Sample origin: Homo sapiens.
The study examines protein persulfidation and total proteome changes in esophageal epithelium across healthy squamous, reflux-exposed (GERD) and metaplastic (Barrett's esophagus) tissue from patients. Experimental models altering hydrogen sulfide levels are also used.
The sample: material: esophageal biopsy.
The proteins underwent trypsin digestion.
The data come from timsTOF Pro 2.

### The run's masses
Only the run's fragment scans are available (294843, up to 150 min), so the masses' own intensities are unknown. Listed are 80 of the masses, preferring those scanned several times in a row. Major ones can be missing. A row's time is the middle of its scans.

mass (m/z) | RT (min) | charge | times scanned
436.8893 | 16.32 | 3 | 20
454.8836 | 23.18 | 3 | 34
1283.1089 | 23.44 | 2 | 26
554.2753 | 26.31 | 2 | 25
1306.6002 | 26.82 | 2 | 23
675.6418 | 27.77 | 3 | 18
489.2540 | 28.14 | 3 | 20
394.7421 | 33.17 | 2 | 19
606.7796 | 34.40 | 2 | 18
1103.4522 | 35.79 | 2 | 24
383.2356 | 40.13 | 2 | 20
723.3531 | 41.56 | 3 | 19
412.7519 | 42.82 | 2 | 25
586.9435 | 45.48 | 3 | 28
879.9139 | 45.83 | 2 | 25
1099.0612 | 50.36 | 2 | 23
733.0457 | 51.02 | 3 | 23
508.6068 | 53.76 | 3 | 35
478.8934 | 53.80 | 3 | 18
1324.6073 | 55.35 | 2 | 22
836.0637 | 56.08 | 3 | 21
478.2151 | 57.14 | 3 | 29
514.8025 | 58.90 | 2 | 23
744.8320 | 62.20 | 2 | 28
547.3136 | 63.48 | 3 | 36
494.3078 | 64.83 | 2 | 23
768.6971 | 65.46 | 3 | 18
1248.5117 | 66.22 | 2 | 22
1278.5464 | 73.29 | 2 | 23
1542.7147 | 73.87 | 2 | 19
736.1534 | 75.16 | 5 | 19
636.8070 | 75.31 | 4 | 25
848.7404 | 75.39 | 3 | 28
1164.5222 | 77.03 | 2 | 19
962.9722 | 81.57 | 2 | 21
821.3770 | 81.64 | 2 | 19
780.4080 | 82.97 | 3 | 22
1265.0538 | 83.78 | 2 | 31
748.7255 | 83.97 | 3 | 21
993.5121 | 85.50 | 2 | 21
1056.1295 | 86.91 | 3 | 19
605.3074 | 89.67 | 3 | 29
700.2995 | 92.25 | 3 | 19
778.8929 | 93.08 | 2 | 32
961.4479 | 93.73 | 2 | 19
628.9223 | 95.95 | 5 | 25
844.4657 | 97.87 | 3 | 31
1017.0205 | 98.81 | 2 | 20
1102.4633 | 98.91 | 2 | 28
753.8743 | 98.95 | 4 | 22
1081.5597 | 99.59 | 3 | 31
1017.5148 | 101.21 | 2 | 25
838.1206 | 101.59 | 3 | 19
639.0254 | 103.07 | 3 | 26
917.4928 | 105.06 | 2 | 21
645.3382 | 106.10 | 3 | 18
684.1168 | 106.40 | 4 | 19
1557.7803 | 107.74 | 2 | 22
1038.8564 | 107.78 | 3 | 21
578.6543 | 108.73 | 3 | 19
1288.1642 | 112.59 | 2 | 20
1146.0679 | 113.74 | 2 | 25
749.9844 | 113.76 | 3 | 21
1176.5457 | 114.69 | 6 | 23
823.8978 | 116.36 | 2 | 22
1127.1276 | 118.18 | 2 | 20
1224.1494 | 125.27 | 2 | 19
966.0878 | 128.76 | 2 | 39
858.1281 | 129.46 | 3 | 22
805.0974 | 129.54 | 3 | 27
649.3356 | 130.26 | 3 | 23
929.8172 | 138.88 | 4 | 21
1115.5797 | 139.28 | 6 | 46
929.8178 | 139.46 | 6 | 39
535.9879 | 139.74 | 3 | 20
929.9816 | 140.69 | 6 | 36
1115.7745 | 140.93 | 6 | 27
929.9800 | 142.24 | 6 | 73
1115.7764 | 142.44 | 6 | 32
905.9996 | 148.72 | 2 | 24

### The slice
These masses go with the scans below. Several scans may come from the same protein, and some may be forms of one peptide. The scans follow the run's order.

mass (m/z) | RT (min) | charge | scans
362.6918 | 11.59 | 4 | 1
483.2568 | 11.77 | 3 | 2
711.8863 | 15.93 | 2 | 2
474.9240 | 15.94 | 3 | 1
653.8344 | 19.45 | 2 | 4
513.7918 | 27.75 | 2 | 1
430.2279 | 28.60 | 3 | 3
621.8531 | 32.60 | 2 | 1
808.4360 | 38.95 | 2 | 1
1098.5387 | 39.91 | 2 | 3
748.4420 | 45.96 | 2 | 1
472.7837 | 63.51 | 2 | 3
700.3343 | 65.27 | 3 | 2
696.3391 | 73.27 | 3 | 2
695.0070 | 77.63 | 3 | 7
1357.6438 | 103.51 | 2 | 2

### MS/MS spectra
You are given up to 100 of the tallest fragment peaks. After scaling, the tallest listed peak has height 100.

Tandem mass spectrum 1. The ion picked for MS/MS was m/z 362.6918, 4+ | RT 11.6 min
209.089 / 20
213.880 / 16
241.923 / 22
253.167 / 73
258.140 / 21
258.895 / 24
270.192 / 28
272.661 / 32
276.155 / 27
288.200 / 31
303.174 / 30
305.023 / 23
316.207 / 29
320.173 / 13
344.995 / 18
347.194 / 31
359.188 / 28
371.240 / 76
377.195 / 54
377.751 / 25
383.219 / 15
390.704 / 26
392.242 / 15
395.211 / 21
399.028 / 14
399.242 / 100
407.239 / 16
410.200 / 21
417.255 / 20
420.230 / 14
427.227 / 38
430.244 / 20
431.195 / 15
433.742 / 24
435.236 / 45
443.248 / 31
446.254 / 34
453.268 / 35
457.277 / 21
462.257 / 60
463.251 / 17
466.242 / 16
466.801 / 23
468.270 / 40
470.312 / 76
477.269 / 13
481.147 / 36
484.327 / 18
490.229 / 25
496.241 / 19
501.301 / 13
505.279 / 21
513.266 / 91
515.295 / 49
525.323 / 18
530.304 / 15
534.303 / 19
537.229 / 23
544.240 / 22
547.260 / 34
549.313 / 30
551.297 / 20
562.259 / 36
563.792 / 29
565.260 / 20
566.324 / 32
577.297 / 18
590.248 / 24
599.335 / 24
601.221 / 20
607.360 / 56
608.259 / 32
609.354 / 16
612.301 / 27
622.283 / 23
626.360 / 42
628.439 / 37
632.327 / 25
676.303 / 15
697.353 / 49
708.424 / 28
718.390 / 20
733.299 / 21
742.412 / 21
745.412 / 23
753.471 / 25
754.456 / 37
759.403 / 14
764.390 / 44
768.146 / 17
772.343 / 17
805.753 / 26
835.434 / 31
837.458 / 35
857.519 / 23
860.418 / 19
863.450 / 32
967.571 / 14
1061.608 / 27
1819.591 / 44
Fragment ions: 276.155 [y2 +EK], 347.194 [y3 +A], 565.260 [y5 +M(ox)A], 270.192 [b2 +LR], 399.242 [b3 +E], 626.360 [b5 +LN], 754.456 [b6 +K], 551.297 [b9²⁺ +EM(ox)A], 258.140 [y2-H2O], 547.260 [y5-H2O], 676.303 [y6-H2O], 253.167 [b2-NH3], 433.742 [b7-NH3²⁺], 371.240 [a3]
What it could be:
  LRELNKEM(ox)AAEK, confident
Protein: Ribosome-binding protein 1 (RRBP1, Q9P2E9)

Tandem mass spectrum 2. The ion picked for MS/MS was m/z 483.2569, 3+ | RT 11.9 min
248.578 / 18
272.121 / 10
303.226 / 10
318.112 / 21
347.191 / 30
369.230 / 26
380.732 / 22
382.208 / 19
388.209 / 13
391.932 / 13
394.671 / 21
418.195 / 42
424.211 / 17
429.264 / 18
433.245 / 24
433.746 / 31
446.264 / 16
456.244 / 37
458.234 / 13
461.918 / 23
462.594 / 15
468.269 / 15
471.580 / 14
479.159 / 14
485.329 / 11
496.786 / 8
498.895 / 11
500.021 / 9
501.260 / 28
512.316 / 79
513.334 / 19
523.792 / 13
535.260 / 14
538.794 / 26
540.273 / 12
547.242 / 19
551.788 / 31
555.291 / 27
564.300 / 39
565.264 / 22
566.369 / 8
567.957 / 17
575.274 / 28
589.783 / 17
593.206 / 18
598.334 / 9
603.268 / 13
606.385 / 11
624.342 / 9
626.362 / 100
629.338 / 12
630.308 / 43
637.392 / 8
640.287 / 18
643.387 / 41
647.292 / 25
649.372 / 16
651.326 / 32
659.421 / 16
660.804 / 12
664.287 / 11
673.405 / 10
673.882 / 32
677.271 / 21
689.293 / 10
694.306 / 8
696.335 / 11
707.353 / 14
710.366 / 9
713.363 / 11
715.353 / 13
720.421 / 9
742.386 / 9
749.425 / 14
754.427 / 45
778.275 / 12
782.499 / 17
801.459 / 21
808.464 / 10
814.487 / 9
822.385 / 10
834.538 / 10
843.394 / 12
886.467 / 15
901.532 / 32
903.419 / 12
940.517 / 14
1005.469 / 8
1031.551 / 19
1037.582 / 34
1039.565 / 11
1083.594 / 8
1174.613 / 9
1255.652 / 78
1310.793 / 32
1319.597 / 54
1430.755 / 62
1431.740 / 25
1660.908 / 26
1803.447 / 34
The same neutral mass as scan 1, in a different charge state and at about the same time. The peaks in common include that scan's b5, y3 and y5.
Fragment ions: 347.191 [y3 +AEK], 565.264 [y5 +M(ox)A], 694.306 [y6 +E], 589.783 [y10²⁺], 512.316 [b4], 626.362 [b5 +N], 651.326 [b11²⁺], 630.308 [y6-CH4SO], 677.271 [y6-NH3], 382.208 [b3-NH3], 433.245 [b7-H2O²⁺]
What it could be:
  LRELNKEM(ox)AAEK, confident
Protein: Ribosome-binding protein 1 (RRBP1, Q9P2E9)

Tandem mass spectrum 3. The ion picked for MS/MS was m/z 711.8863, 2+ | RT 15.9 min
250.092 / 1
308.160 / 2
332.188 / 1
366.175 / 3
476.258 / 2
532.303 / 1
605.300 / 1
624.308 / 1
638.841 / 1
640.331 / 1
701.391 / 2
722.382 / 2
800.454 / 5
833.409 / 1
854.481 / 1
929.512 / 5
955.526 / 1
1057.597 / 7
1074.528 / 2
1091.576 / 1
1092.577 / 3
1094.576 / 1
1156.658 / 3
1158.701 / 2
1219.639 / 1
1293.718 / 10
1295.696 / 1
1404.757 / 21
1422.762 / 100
Fragment ions: 332.188 [y3 +QGK], 701.391 [y6 +QQL], 800.454 [y7 +V], 929.512 [y8 +E], 1057.597 [y9 +K], 1156.658 [y10 +V], 1293.718 [y11 +H], 366.175 [b3 +EHV], 722.382 [b6 +KEV], 1091.576 [b9 +QQL], 1219.639 [b10 +Q], 638.841 [b11²⁺ +G], 476.258 [b4-H2O], 605.300 [b5-H2O], 833.409 [b7-NH3], 1422.762 [precursor]
What it could be:
  EHVKEVQQLQGK, confident
Protein: Ribosome-binding protein 1 (RRBP1, Q9P2E9)

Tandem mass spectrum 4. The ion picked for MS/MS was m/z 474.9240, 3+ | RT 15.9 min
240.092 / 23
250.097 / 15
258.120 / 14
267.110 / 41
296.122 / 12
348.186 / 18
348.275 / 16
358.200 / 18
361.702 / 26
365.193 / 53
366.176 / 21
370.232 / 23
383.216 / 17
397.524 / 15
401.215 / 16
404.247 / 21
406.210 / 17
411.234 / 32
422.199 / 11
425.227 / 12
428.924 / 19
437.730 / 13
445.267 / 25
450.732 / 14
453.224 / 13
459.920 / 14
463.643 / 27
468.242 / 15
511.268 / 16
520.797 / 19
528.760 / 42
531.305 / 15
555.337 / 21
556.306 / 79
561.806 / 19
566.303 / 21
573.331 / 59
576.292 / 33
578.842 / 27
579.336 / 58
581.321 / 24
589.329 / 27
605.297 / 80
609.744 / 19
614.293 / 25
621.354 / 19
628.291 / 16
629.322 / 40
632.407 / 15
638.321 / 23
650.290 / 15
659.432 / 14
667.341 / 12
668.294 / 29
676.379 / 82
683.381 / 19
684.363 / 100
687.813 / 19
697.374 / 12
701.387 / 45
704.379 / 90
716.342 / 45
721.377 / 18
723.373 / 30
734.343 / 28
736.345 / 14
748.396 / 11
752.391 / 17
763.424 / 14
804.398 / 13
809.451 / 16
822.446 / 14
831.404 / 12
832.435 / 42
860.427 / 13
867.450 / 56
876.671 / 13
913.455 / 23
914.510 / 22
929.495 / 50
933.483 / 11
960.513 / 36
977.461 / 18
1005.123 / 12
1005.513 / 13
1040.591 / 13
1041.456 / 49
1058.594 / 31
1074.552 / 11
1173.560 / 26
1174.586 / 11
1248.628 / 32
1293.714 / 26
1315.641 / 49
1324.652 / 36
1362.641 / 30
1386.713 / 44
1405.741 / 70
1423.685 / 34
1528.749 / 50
The same neutral mass as scan 3, at another charge and at about the same time. Shared peaks include that scan's b3, y6, y8 and y11.
Fragment ions: 445.267 [y4], 573.331 [y5 +Q], 701.387 [y6 +Q], 929.495 [y8 +EV], 578.842 [y10²⁺ +VK], 1293.714 [y11 +H], 267.110 [b2 +EH], 366.176 [b3 +V], 361.702 [b6²⁺ +KEV], 556.306 [y5-NH3], 684.363 [y6-NH3], 1040.591 [y9-NH3], 520.797 [y9-NH3²⁺], 605.297 [b5-H2O], 704.379 [b6-H2O], 832.435 [b7-H2O], 1074.552 [b9-NH3]
What it could be:
  EHVKEVQQLQGK, confident
Protein: Ribosome-binding protein 1 (RRBP1, Q9P2E9)

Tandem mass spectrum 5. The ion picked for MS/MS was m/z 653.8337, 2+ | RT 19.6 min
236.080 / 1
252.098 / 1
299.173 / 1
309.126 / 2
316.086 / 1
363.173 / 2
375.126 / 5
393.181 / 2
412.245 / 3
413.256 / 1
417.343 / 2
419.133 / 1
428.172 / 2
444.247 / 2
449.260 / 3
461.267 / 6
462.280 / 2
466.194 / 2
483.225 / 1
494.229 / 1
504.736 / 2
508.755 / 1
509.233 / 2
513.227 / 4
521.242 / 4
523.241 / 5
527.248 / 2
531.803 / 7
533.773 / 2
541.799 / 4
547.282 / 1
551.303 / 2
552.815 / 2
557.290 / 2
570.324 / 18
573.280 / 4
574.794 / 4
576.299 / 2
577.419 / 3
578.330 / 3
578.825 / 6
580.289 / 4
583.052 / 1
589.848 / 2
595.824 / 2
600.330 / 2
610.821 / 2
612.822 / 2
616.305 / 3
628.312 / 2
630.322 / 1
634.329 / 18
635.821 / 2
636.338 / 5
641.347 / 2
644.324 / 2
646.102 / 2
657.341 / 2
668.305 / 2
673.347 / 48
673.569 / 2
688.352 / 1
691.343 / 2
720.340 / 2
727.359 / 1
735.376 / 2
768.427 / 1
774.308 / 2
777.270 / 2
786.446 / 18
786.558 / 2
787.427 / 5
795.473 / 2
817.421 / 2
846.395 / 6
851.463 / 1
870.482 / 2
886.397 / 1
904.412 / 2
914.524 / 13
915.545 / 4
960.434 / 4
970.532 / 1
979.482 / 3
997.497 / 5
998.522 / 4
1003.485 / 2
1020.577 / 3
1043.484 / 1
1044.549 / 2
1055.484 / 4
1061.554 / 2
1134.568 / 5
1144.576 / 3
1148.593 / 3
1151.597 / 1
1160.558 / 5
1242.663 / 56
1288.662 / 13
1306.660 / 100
Fragment ions: 461.267 [y4], 576.299 [y5 +D], 673.347 [y6 +P], 786.446 [y7 +L], 914.524 [y8 +K], 1061.554 [y9 +M(ox)], 1148.593 [y10 +S], 574.794 [y10²⁺], 521.242 [b5], 634.329 [b6 +L], 846.395 [b8 +PD], 960.434 [b9 +N], 1160.558 [b11 +TV], 444.247 [y4-NH3], 768.427 [y7-H2O], 449.260 [y8-NH3²⁺], 1044.549 [y9-NH3], 375.126 [b4-H2O], 570.324 [b6-CH4SO], 616.305 [b6-H2O], 1043.484 [b10-H2O], 1306.660 [precursor], 428.172 [internal PDNT]
What it could be:
  SASM(ox)KLPDNTVK, confident
Protein: Ladinin-1 (LAD1, O00515)

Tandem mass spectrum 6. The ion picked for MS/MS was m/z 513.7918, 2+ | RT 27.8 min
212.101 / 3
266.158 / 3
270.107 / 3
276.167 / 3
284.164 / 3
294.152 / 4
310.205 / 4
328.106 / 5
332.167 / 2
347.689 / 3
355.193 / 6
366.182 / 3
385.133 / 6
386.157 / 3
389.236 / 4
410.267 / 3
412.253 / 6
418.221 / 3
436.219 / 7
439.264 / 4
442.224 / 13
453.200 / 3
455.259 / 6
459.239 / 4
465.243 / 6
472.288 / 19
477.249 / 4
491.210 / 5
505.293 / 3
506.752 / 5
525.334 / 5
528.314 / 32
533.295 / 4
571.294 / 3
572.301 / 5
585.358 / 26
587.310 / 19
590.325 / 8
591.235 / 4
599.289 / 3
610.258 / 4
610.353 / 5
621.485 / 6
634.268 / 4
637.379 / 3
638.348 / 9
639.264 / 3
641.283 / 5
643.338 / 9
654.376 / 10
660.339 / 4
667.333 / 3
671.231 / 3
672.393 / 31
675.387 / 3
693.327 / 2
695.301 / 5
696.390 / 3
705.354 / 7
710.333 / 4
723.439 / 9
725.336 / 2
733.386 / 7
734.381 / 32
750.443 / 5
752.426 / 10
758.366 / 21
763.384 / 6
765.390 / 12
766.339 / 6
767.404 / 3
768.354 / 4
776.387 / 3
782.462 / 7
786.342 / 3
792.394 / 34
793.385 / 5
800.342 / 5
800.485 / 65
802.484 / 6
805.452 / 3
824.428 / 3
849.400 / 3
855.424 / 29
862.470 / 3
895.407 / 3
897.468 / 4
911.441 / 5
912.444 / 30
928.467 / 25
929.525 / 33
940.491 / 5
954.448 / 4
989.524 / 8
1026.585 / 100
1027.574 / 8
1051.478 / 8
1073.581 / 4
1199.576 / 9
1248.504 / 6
Fragment ions: 389.236 [y3 +LEK], 585.358 [y5 +PV], 672.393 [y6 +S], 800.485 [y7 +K], 929.525 [y8 +E], 355.193 [b3 +PEK], 442.224 [b4 +S], 638.348 [b6 +PV], 654.376 [y6-H2O], 782.462 [y7-H2O], 862.470 [b8-H2O], 610.353 [a6], 412.253 [internal KSPV]
What it could be:
  PEKSPVLEK, confident
Protein: Ladinin-1 (LAD1, O00515)

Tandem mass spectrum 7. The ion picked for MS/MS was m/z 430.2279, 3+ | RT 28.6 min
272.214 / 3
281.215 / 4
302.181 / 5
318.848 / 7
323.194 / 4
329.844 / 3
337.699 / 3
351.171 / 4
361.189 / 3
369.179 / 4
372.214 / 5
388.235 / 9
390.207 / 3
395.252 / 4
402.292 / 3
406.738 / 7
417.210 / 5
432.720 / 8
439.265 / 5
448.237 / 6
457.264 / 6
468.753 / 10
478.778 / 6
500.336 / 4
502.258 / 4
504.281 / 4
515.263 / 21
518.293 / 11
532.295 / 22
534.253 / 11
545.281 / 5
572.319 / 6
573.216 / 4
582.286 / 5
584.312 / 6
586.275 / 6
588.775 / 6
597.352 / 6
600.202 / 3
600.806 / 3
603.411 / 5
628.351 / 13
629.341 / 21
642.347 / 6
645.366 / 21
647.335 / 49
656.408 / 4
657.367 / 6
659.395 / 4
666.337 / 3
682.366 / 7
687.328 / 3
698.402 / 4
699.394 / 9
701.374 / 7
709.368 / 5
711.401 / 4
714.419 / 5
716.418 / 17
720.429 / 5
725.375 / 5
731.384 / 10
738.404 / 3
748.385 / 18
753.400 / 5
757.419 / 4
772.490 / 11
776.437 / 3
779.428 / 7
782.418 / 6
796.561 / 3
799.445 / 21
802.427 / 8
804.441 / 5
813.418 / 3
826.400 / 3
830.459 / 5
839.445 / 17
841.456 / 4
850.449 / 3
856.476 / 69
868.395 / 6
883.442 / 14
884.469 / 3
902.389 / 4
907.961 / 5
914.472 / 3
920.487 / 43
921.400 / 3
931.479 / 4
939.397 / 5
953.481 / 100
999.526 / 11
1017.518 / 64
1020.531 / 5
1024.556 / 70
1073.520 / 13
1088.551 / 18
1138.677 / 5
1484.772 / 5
Fragment ions: 388.235 [y3 +GRR], 532.295 [y5 +GS], 323.194 [y6²⁺ +L], 716.418 [y7 +A], 920.487 [y9 +GM(ox)], 1017.518 [y10 +P], 1088.551 [y11 +A], 457.264 [y4-H2O], 515.263 [y5-NH3], 628.351 [y6-NH3], 698.402 [y7-H2O], 699.394 [y7-NH3], 856.476 [y9-CH4SO], 999.526 [y10-H2O], 883.442 [b10-H2O]
What it could be:
  SLAPGM(ox)ALGSGRR, confident
Protein: Ladinin-1 (LAD1, O00515)

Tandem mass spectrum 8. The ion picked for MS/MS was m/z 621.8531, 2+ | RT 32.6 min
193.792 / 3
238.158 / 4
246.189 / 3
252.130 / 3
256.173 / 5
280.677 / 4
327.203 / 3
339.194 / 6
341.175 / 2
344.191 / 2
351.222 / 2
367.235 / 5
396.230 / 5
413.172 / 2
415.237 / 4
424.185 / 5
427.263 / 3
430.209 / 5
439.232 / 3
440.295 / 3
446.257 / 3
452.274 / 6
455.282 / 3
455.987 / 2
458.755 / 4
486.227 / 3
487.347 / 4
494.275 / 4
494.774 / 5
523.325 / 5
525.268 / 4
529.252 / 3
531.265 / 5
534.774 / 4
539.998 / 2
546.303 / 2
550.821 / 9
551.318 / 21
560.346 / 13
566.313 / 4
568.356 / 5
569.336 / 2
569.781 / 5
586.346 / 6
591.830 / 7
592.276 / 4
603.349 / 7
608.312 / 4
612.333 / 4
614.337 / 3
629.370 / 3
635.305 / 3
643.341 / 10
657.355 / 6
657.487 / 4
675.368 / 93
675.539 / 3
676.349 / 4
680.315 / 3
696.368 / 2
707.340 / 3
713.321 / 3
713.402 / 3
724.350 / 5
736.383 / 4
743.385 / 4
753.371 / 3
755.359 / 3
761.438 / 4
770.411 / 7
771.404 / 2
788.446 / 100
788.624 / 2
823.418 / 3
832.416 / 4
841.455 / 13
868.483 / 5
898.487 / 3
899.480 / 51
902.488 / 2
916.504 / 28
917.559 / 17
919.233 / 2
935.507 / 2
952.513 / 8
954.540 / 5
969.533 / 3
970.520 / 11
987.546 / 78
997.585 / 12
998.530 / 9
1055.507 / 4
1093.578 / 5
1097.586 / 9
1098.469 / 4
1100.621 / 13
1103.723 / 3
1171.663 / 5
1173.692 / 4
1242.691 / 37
Fragment ions: 560.346 [y5], 675.368 [y6 +N(deam)], 788.446 [y7 +L], 916.504 [y8 +Q], 458.755 [y8²⁺], 987.546 [y9 +A], 494.275 [y9²⁺], 1100.621 [y10 +I], 550.821 [y10²⁺], 1171.663 [y11 +A], 586.346 [y11²⁺], 327.203 [b4], 568.356 [b6 +QL], 868.483 [b9 +N(deam)GK], 657.355 [y6-H2O], 898.487 [y8-H2O], 899.480 [y8-NH3], 969.533 [y9-H2O], 970.520 [y9-NH3], 238.158 [b3-H2O], 551.318 [b6-NH3]
What it could be:
  AAIAQLN(deam)GKEVK, confident
Protein: RNA-binding protein 14 (RBM14, Q96PK6)

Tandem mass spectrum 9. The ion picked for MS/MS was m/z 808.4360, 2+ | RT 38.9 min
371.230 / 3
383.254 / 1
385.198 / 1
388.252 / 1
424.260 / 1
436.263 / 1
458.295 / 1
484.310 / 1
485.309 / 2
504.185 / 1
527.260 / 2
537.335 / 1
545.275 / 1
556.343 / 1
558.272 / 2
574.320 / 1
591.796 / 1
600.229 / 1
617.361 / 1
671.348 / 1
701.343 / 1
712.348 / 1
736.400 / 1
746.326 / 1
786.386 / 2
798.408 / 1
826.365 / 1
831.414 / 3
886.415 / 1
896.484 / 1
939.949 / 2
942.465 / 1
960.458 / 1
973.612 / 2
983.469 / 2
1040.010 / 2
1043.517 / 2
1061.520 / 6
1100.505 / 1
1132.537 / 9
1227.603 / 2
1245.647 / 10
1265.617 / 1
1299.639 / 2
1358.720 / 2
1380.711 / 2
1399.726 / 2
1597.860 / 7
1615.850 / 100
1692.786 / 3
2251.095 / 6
Fragment ions: 388.252 [y4], 574.320 [y6 +DA], 831.414 [y8 +QE], 960.458 [y9 +E], 1061.520 [y10 +T], 1132.537 [y11 +A], 1245.647 [y12 +L], 1358.720 [y13 +L], 371.230 [b3 +EKL], 484.310 [b4 +L], 1299.639 [b12], 942.465 [y9-H2O], 1043.517 [y10-H2O], 558.272 [y11-NH3²⁺], 1227.603 [y12-H2O], 671.348 [y13-NH3²⁺], 537.335 [b5-H2O], 896.484 [b8-NH3], 1380.711 [b13-H2O], 1615.850 [precursor]
What it could be:
  EKLLATEQEDAAVAK, confident
Protein: Ribosome-binding protein 1 (RRBP1, Q9P2E9)

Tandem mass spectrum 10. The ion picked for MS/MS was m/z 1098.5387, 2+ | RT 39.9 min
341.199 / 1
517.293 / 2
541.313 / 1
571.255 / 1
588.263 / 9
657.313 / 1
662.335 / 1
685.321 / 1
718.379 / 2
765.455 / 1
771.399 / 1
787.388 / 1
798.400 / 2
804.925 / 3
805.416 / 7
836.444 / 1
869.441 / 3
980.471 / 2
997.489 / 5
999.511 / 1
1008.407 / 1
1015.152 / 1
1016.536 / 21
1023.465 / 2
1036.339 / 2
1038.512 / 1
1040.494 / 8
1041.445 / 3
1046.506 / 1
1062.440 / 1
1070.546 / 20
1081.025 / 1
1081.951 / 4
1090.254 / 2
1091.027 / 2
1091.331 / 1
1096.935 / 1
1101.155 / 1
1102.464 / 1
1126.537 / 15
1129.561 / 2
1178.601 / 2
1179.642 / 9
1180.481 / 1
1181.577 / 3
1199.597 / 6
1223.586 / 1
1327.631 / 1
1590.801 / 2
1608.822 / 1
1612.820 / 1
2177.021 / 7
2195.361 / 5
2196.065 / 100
Fragment ions: 517.293 [y5], 718.379 [y8 +GGS], 805.416 [y9 +S], 1070.546 [y12 +PPA], 1199.597 [y13 +E], 1327.631 [y14 +Q], 1608.822 [y17 +PLA], 804.925 [y17²⁺], 588.263 [b6], 685.321 [b7 +P], 798.400 [b8 +L], 869.441 [b9 +A], 997.489 [b10 +Q], 1126.537 [b11 +E], 1223.586 [b12 +P], 787.388 [y9-H2O], 1181.577 [y13-H2O], 1590.801 [y17-H2O], 980.471 [b10-NH3]
What it could be:
  ATASEQPLAQEPPASGGSPATTK, probable
Protein: Ladinin-1 (LAD1, O00515)

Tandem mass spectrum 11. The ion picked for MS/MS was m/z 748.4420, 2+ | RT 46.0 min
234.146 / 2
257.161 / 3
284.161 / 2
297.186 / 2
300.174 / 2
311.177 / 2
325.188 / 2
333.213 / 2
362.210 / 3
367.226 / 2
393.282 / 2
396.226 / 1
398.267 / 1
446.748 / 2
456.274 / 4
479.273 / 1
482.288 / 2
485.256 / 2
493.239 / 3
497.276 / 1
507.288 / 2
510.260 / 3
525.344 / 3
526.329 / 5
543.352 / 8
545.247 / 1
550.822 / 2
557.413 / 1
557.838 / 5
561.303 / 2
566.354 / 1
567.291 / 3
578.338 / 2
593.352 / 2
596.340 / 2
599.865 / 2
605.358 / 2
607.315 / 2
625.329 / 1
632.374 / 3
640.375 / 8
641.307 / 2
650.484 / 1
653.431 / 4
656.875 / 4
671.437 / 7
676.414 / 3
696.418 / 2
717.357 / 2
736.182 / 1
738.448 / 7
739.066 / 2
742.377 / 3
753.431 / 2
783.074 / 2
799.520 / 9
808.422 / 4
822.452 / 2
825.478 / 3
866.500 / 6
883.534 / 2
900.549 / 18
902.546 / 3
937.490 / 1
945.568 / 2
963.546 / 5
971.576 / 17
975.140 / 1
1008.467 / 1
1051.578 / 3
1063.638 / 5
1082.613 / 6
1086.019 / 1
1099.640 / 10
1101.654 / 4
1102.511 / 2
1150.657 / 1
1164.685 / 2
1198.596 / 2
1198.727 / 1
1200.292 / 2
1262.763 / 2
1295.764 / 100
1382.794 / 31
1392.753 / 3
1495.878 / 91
Fragment ions: 234.146 [y2 +SK], 333.213 [y3 +V], 543.352 [y5 +PL], 671.437 [y6 +K], 900.549 [y8 +TQ], 971.576 [y9 +A], 1099.640 [y10 +Q], 1198.727 [y11 +V], 599.865 [y11²⁺], 1295.764 [y12 +P], 1382.794 [y13 +S], 596.340 [b6], 1262.763 [b12], 525.344 [y5-H2O], 526.329 [y5-NH3], 653.431 [y6-H2O], 883.534 [y8-NH3], 1082.613 [y10-NH3], 507.288 [b5-H2O], 578.338 [b6-H2O], 808.422 [b8-NH3], 1495.878 [precursor], 257.161 [internal QK], 284.161 [internal SPV], 325.188 [internal PVQ], 396.226 [internal PVQA], 625.329 [internal PVQATQ]
What it could be:
  LSPVQATQKPLVSK, confident
Protein: Ladinin-1 (LAD1, O00515)

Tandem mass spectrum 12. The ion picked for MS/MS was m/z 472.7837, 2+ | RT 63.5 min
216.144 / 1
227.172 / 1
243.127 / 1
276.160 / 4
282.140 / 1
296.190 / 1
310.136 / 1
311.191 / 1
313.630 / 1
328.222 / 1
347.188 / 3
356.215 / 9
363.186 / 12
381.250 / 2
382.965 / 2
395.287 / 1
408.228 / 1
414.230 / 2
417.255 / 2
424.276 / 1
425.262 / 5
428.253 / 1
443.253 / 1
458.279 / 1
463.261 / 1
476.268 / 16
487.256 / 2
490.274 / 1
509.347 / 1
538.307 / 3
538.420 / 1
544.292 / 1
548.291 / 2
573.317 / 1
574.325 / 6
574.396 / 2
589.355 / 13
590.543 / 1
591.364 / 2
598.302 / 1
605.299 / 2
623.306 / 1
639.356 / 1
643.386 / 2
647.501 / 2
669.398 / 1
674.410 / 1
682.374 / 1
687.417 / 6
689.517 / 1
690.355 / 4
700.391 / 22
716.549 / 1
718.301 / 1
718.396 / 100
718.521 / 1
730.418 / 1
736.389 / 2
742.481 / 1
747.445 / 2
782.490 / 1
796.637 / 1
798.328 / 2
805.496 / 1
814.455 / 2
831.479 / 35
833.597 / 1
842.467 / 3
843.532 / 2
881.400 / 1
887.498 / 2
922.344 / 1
Fragment ions: 276.160 [y2 +EK], 363.186 [y3 +S], 476.268 [y4 +L], 589.355 [y5 +I], 718.396 [y6 +E], 831.479 [y7 +I], 227.172 [b2 +LI], 356.215 [b3 +E], 700.391 [y6-H2O], 814.455 [y7-NH3], 328.222 [a3]
What it could be:
  LIEILSEK, confident
Protein: Ribosome-binding protein 1 (RRBP1, Q9P2E9)

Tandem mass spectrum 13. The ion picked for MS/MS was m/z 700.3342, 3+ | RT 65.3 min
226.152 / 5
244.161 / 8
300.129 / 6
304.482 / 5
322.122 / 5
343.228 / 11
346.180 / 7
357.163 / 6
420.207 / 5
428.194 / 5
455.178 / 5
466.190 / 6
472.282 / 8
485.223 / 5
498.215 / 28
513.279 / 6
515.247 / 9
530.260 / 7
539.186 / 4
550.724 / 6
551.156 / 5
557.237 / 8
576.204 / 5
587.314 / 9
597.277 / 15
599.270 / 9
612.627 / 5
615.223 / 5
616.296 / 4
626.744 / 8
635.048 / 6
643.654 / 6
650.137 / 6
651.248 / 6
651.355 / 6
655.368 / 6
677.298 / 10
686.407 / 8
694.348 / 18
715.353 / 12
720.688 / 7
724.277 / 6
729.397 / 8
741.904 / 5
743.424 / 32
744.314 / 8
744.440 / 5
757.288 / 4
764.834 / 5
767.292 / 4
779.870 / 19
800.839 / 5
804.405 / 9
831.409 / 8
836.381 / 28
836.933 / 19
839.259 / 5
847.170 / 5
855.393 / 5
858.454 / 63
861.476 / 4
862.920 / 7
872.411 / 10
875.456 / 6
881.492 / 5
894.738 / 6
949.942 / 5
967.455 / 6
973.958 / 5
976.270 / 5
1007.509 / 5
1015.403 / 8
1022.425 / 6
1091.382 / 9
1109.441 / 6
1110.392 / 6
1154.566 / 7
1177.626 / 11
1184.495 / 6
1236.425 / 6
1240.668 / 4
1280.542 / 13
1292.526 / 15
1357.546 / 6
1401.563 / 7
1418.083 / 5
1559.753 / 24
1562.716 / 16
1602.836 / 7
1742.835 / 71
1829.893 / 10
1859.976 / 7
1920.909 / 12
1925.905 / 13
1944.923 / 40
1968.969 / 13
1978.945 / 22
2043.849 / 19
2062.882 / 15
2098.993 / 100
Fragment ions: 530.260 [y4], 872.411 [y7 +GRE], 715.353 [y12²⁺], 779.870 [y13²⁺ +E], 1742.835 [y15 +AL], 1944.923 [y16 +W(ox)], 428.194 [b4], 855.393 [y7-NH3], 1154.566 [y10-NH3], 862.920 [y15-H2O²⁺], 694.348 [precursor-H2O³⁺], 2098.993 [precursor]
What it could be:
  GPW(ox)ALEEESLVGREPEER, unlikely
Protein: Ladinin-1 (LAD1, O00515), if the peptide is right

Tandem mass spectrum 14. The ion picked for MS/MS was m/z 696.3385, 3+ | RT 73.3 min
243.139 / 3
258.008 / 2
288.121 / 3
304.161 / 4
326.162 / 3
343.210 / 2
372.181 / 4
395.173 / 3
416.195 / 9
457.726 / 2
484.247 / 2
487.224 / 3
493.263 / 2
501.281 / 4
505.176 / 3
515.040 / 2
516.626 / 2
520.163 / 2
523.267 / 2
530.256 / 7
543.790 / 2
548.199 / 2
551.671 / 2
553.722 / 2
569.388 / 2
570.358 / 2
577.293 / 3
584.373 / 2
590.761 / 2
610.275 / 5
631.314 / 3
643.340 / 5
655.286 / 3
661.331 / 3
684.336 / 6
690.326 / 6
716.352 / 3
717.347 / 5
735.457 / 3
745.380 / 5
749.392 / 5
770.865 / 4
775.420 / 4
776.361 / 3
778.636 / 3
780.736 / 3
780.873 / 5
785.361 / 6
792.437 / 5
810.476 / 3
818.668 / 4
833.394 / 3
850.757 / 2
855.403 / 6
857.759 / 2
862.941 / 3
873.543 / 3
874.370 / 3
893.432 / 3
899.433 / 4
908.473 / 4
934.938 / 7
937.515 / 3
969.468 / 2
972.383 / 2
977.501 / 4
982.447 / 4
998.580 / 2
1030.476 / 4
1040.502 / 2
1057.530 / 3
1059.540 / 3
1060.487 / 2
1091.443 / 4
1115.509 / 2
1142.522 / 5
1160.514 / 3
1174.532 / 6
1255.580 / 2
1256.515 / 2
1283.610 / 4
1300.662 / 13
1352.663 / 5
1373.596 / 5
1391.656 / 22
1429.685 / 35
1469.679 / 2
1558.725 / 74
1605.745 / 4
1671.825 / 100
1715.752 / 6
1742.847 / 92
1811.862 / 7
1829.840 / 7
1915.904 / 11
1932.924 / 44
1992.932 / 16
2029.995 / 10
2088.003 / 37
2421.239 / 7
Fragment ions: 304.161 [y2 +ER], 530.256 [y4 +PE], 1300.662 [y11], 1429.685 [y12 +E], 1558.725 [y13 +E], 1671.825 [y14 +L], 1742.847 [y15 +A], 1932.924 [y16 +W(kyn)], 2029.995 [y17 +P], 416.195 [b4], 855.403 [y7-NH3], 577.293 [y10-H2O²⁺], 1283.610 [y11-NH3], 862.941 [y15-H2O²⁺], 1915.904 [y16-NH3], 770.865 [b14-NH3²⁺], 690.326 [precursor-H2O³⁺]
What it could be:
  GPW(kyn)ALEEESLVGREPEER, probable
Protein: Ladinin-1 (LAD1, O00515)

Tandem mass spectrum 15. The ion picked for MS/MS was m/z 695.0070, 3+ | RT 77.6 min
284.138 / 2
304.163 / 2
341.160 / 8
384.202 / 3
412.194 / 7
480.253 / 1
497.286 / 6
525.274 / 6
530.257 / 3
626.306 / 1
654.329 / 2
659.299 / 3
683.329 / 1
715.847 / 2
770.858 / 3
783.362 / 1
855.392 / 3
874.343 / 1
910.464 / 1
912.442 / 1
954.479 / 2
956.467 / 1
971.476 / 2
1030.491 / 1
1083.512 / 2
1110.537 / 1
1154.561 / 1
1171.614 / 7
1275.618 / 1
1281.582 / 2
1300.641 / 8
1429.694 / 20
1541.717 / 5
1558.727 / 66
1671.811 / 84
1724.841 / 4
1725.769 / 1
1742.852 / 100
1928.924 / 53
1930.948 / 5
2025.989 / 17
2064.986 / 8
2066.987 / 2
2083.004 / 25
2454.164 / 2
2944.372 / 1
Compared with scan 14, the neutral mass is about 3.99 Da lighter. Recurring here: that scan's y2, y4, y11, y12, y13, y14 and y15. Shifted by that mass: that scan's b4 to 412.194, y16 to 1928.924, y17 to 2025.989.
Fragment ions: 304.163 [y2 +ER], 530.257 [y4 +PE], 659.299 [y5 +E], 971.476 [y8 +VGR], 1171.614 [y10 +SL], 1300.641 [y11 +E], 1429.694 [y12 +E], 1558.727 [y13 +E], 1671.811 [y14 +L], 1742.852 [y15 +A], 1928.924 [y16 +W], 2025.989 [y17 +P], 341.160 [b3 +GPW], 412.194 [b4 +A], 525.274 [b5 +L], 654.329 [b6 +E], 783.362 [b7 +E], 855.392 [y7-NH3], 954.479 [y8-NH3], 1154.561 [y10-NH3], 1541.717 [y13-NH3], 770.858 [y13-H2O²⁺], 1724.841 [y15-H2O], 956.467 [y16-NH3²⁺], 384.202 [a4], 497.286 [a5], 2083.004 [precursor], 284.138 [internal PW]
What it could be:
  GPWALEEESLVGREPEER, confident
Protein: Ladinin-1 (LAD1, O00515)

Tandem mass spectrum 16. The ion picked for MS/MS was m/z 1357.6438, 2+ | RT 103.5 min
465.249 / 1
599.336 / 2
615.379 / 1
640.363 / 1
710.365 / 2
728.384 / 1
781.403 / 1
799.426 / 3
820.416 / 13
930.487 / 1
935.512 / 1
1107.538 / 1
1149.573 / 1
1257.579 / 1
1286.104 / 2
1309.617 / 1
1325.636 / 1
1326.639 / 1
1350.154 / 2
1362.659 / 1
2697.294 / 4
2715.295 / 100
Fragment ions: 820.416 [y8], 1149.573 [y11 +SEL], 1257.579 [y24²⁺], 728.384 [b7], 799.426 [b8 +A], 710.365 [b7-H2O], 781.403 [b8-H2O], 1325.636 [precursor-CH4SO²⁺]
What it could be:
  VTN(deam)GELLAQYM(ox)ADAASELGPTTPYGK, possible
Protein: Endophilin-B2 (SH3GLB2, Q9NR46), if the peptide is right

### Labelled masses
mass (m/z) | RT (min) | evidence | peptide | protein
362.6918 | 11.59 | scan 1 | LRELNKEM(ox)AAEK | RRBP1
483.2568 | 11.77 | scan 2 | LRELNKEM(ox)AAEK | RRBP1
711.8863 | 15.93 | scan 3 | EHVKEVQQLQGK | RRBP1
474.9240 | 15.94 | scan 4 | EHVKEVQQLQGK | RRBP1
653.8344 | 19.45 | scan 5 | SASM(ox)KLPDNTVK | LAD1
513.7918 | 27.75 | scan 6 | PEKSPVLEK | LAD1
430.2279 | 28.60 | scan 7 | SLAPGM(ox)ALGSGRR | LAD1
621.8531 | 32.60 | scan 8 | AAIAQLN(deam)GKEVK | RBM14
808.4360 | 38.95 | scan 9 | EKLLATEQEDAAVAK | RRBP1
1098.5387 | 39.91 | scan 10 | ATASEQPLAQEPPASGGSPATTK | LAD1
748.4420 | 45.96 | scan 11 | LSPVQATQKPLVSK | LAD1
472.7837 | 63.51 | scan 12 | LIEILSEK | RRBP1
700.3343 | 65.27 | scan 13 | GPW(ox)ALEEESLVGREPEER (only a guess) | LAD1, if the peptide is right
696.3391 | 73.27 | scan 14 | GPW(kyn)ALEEESLVGREPEER | LAD1
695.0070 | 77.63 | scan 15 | GPWALEEESLVGREPEER | LAD1
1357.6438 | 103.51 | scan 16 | VTN(deam)GELLAQYM(ox)ADAASELGPTTPYGK (uncertain) | SH3GLB2, if the peptide is right

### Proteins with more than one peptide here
- Scans 1, 2, 3, 4, 9 and 12: 4 peptides of Ribosome-binding protein 1 (RRBP1, Q9P2E9). These scans cover residues 670-677, 706-720, 723-734 and 768-779 of its 1410 residues.
- Scans 5, 6, 7, 10, 11, 14 and 15: 6 peptides of Ladinin-1 (LAD1, O00515). These scans cover residues 122-135, 152-169, 174-182, 242-254, 284-306 and 392-403 of its 517 residues. Scan 13 may belong here too.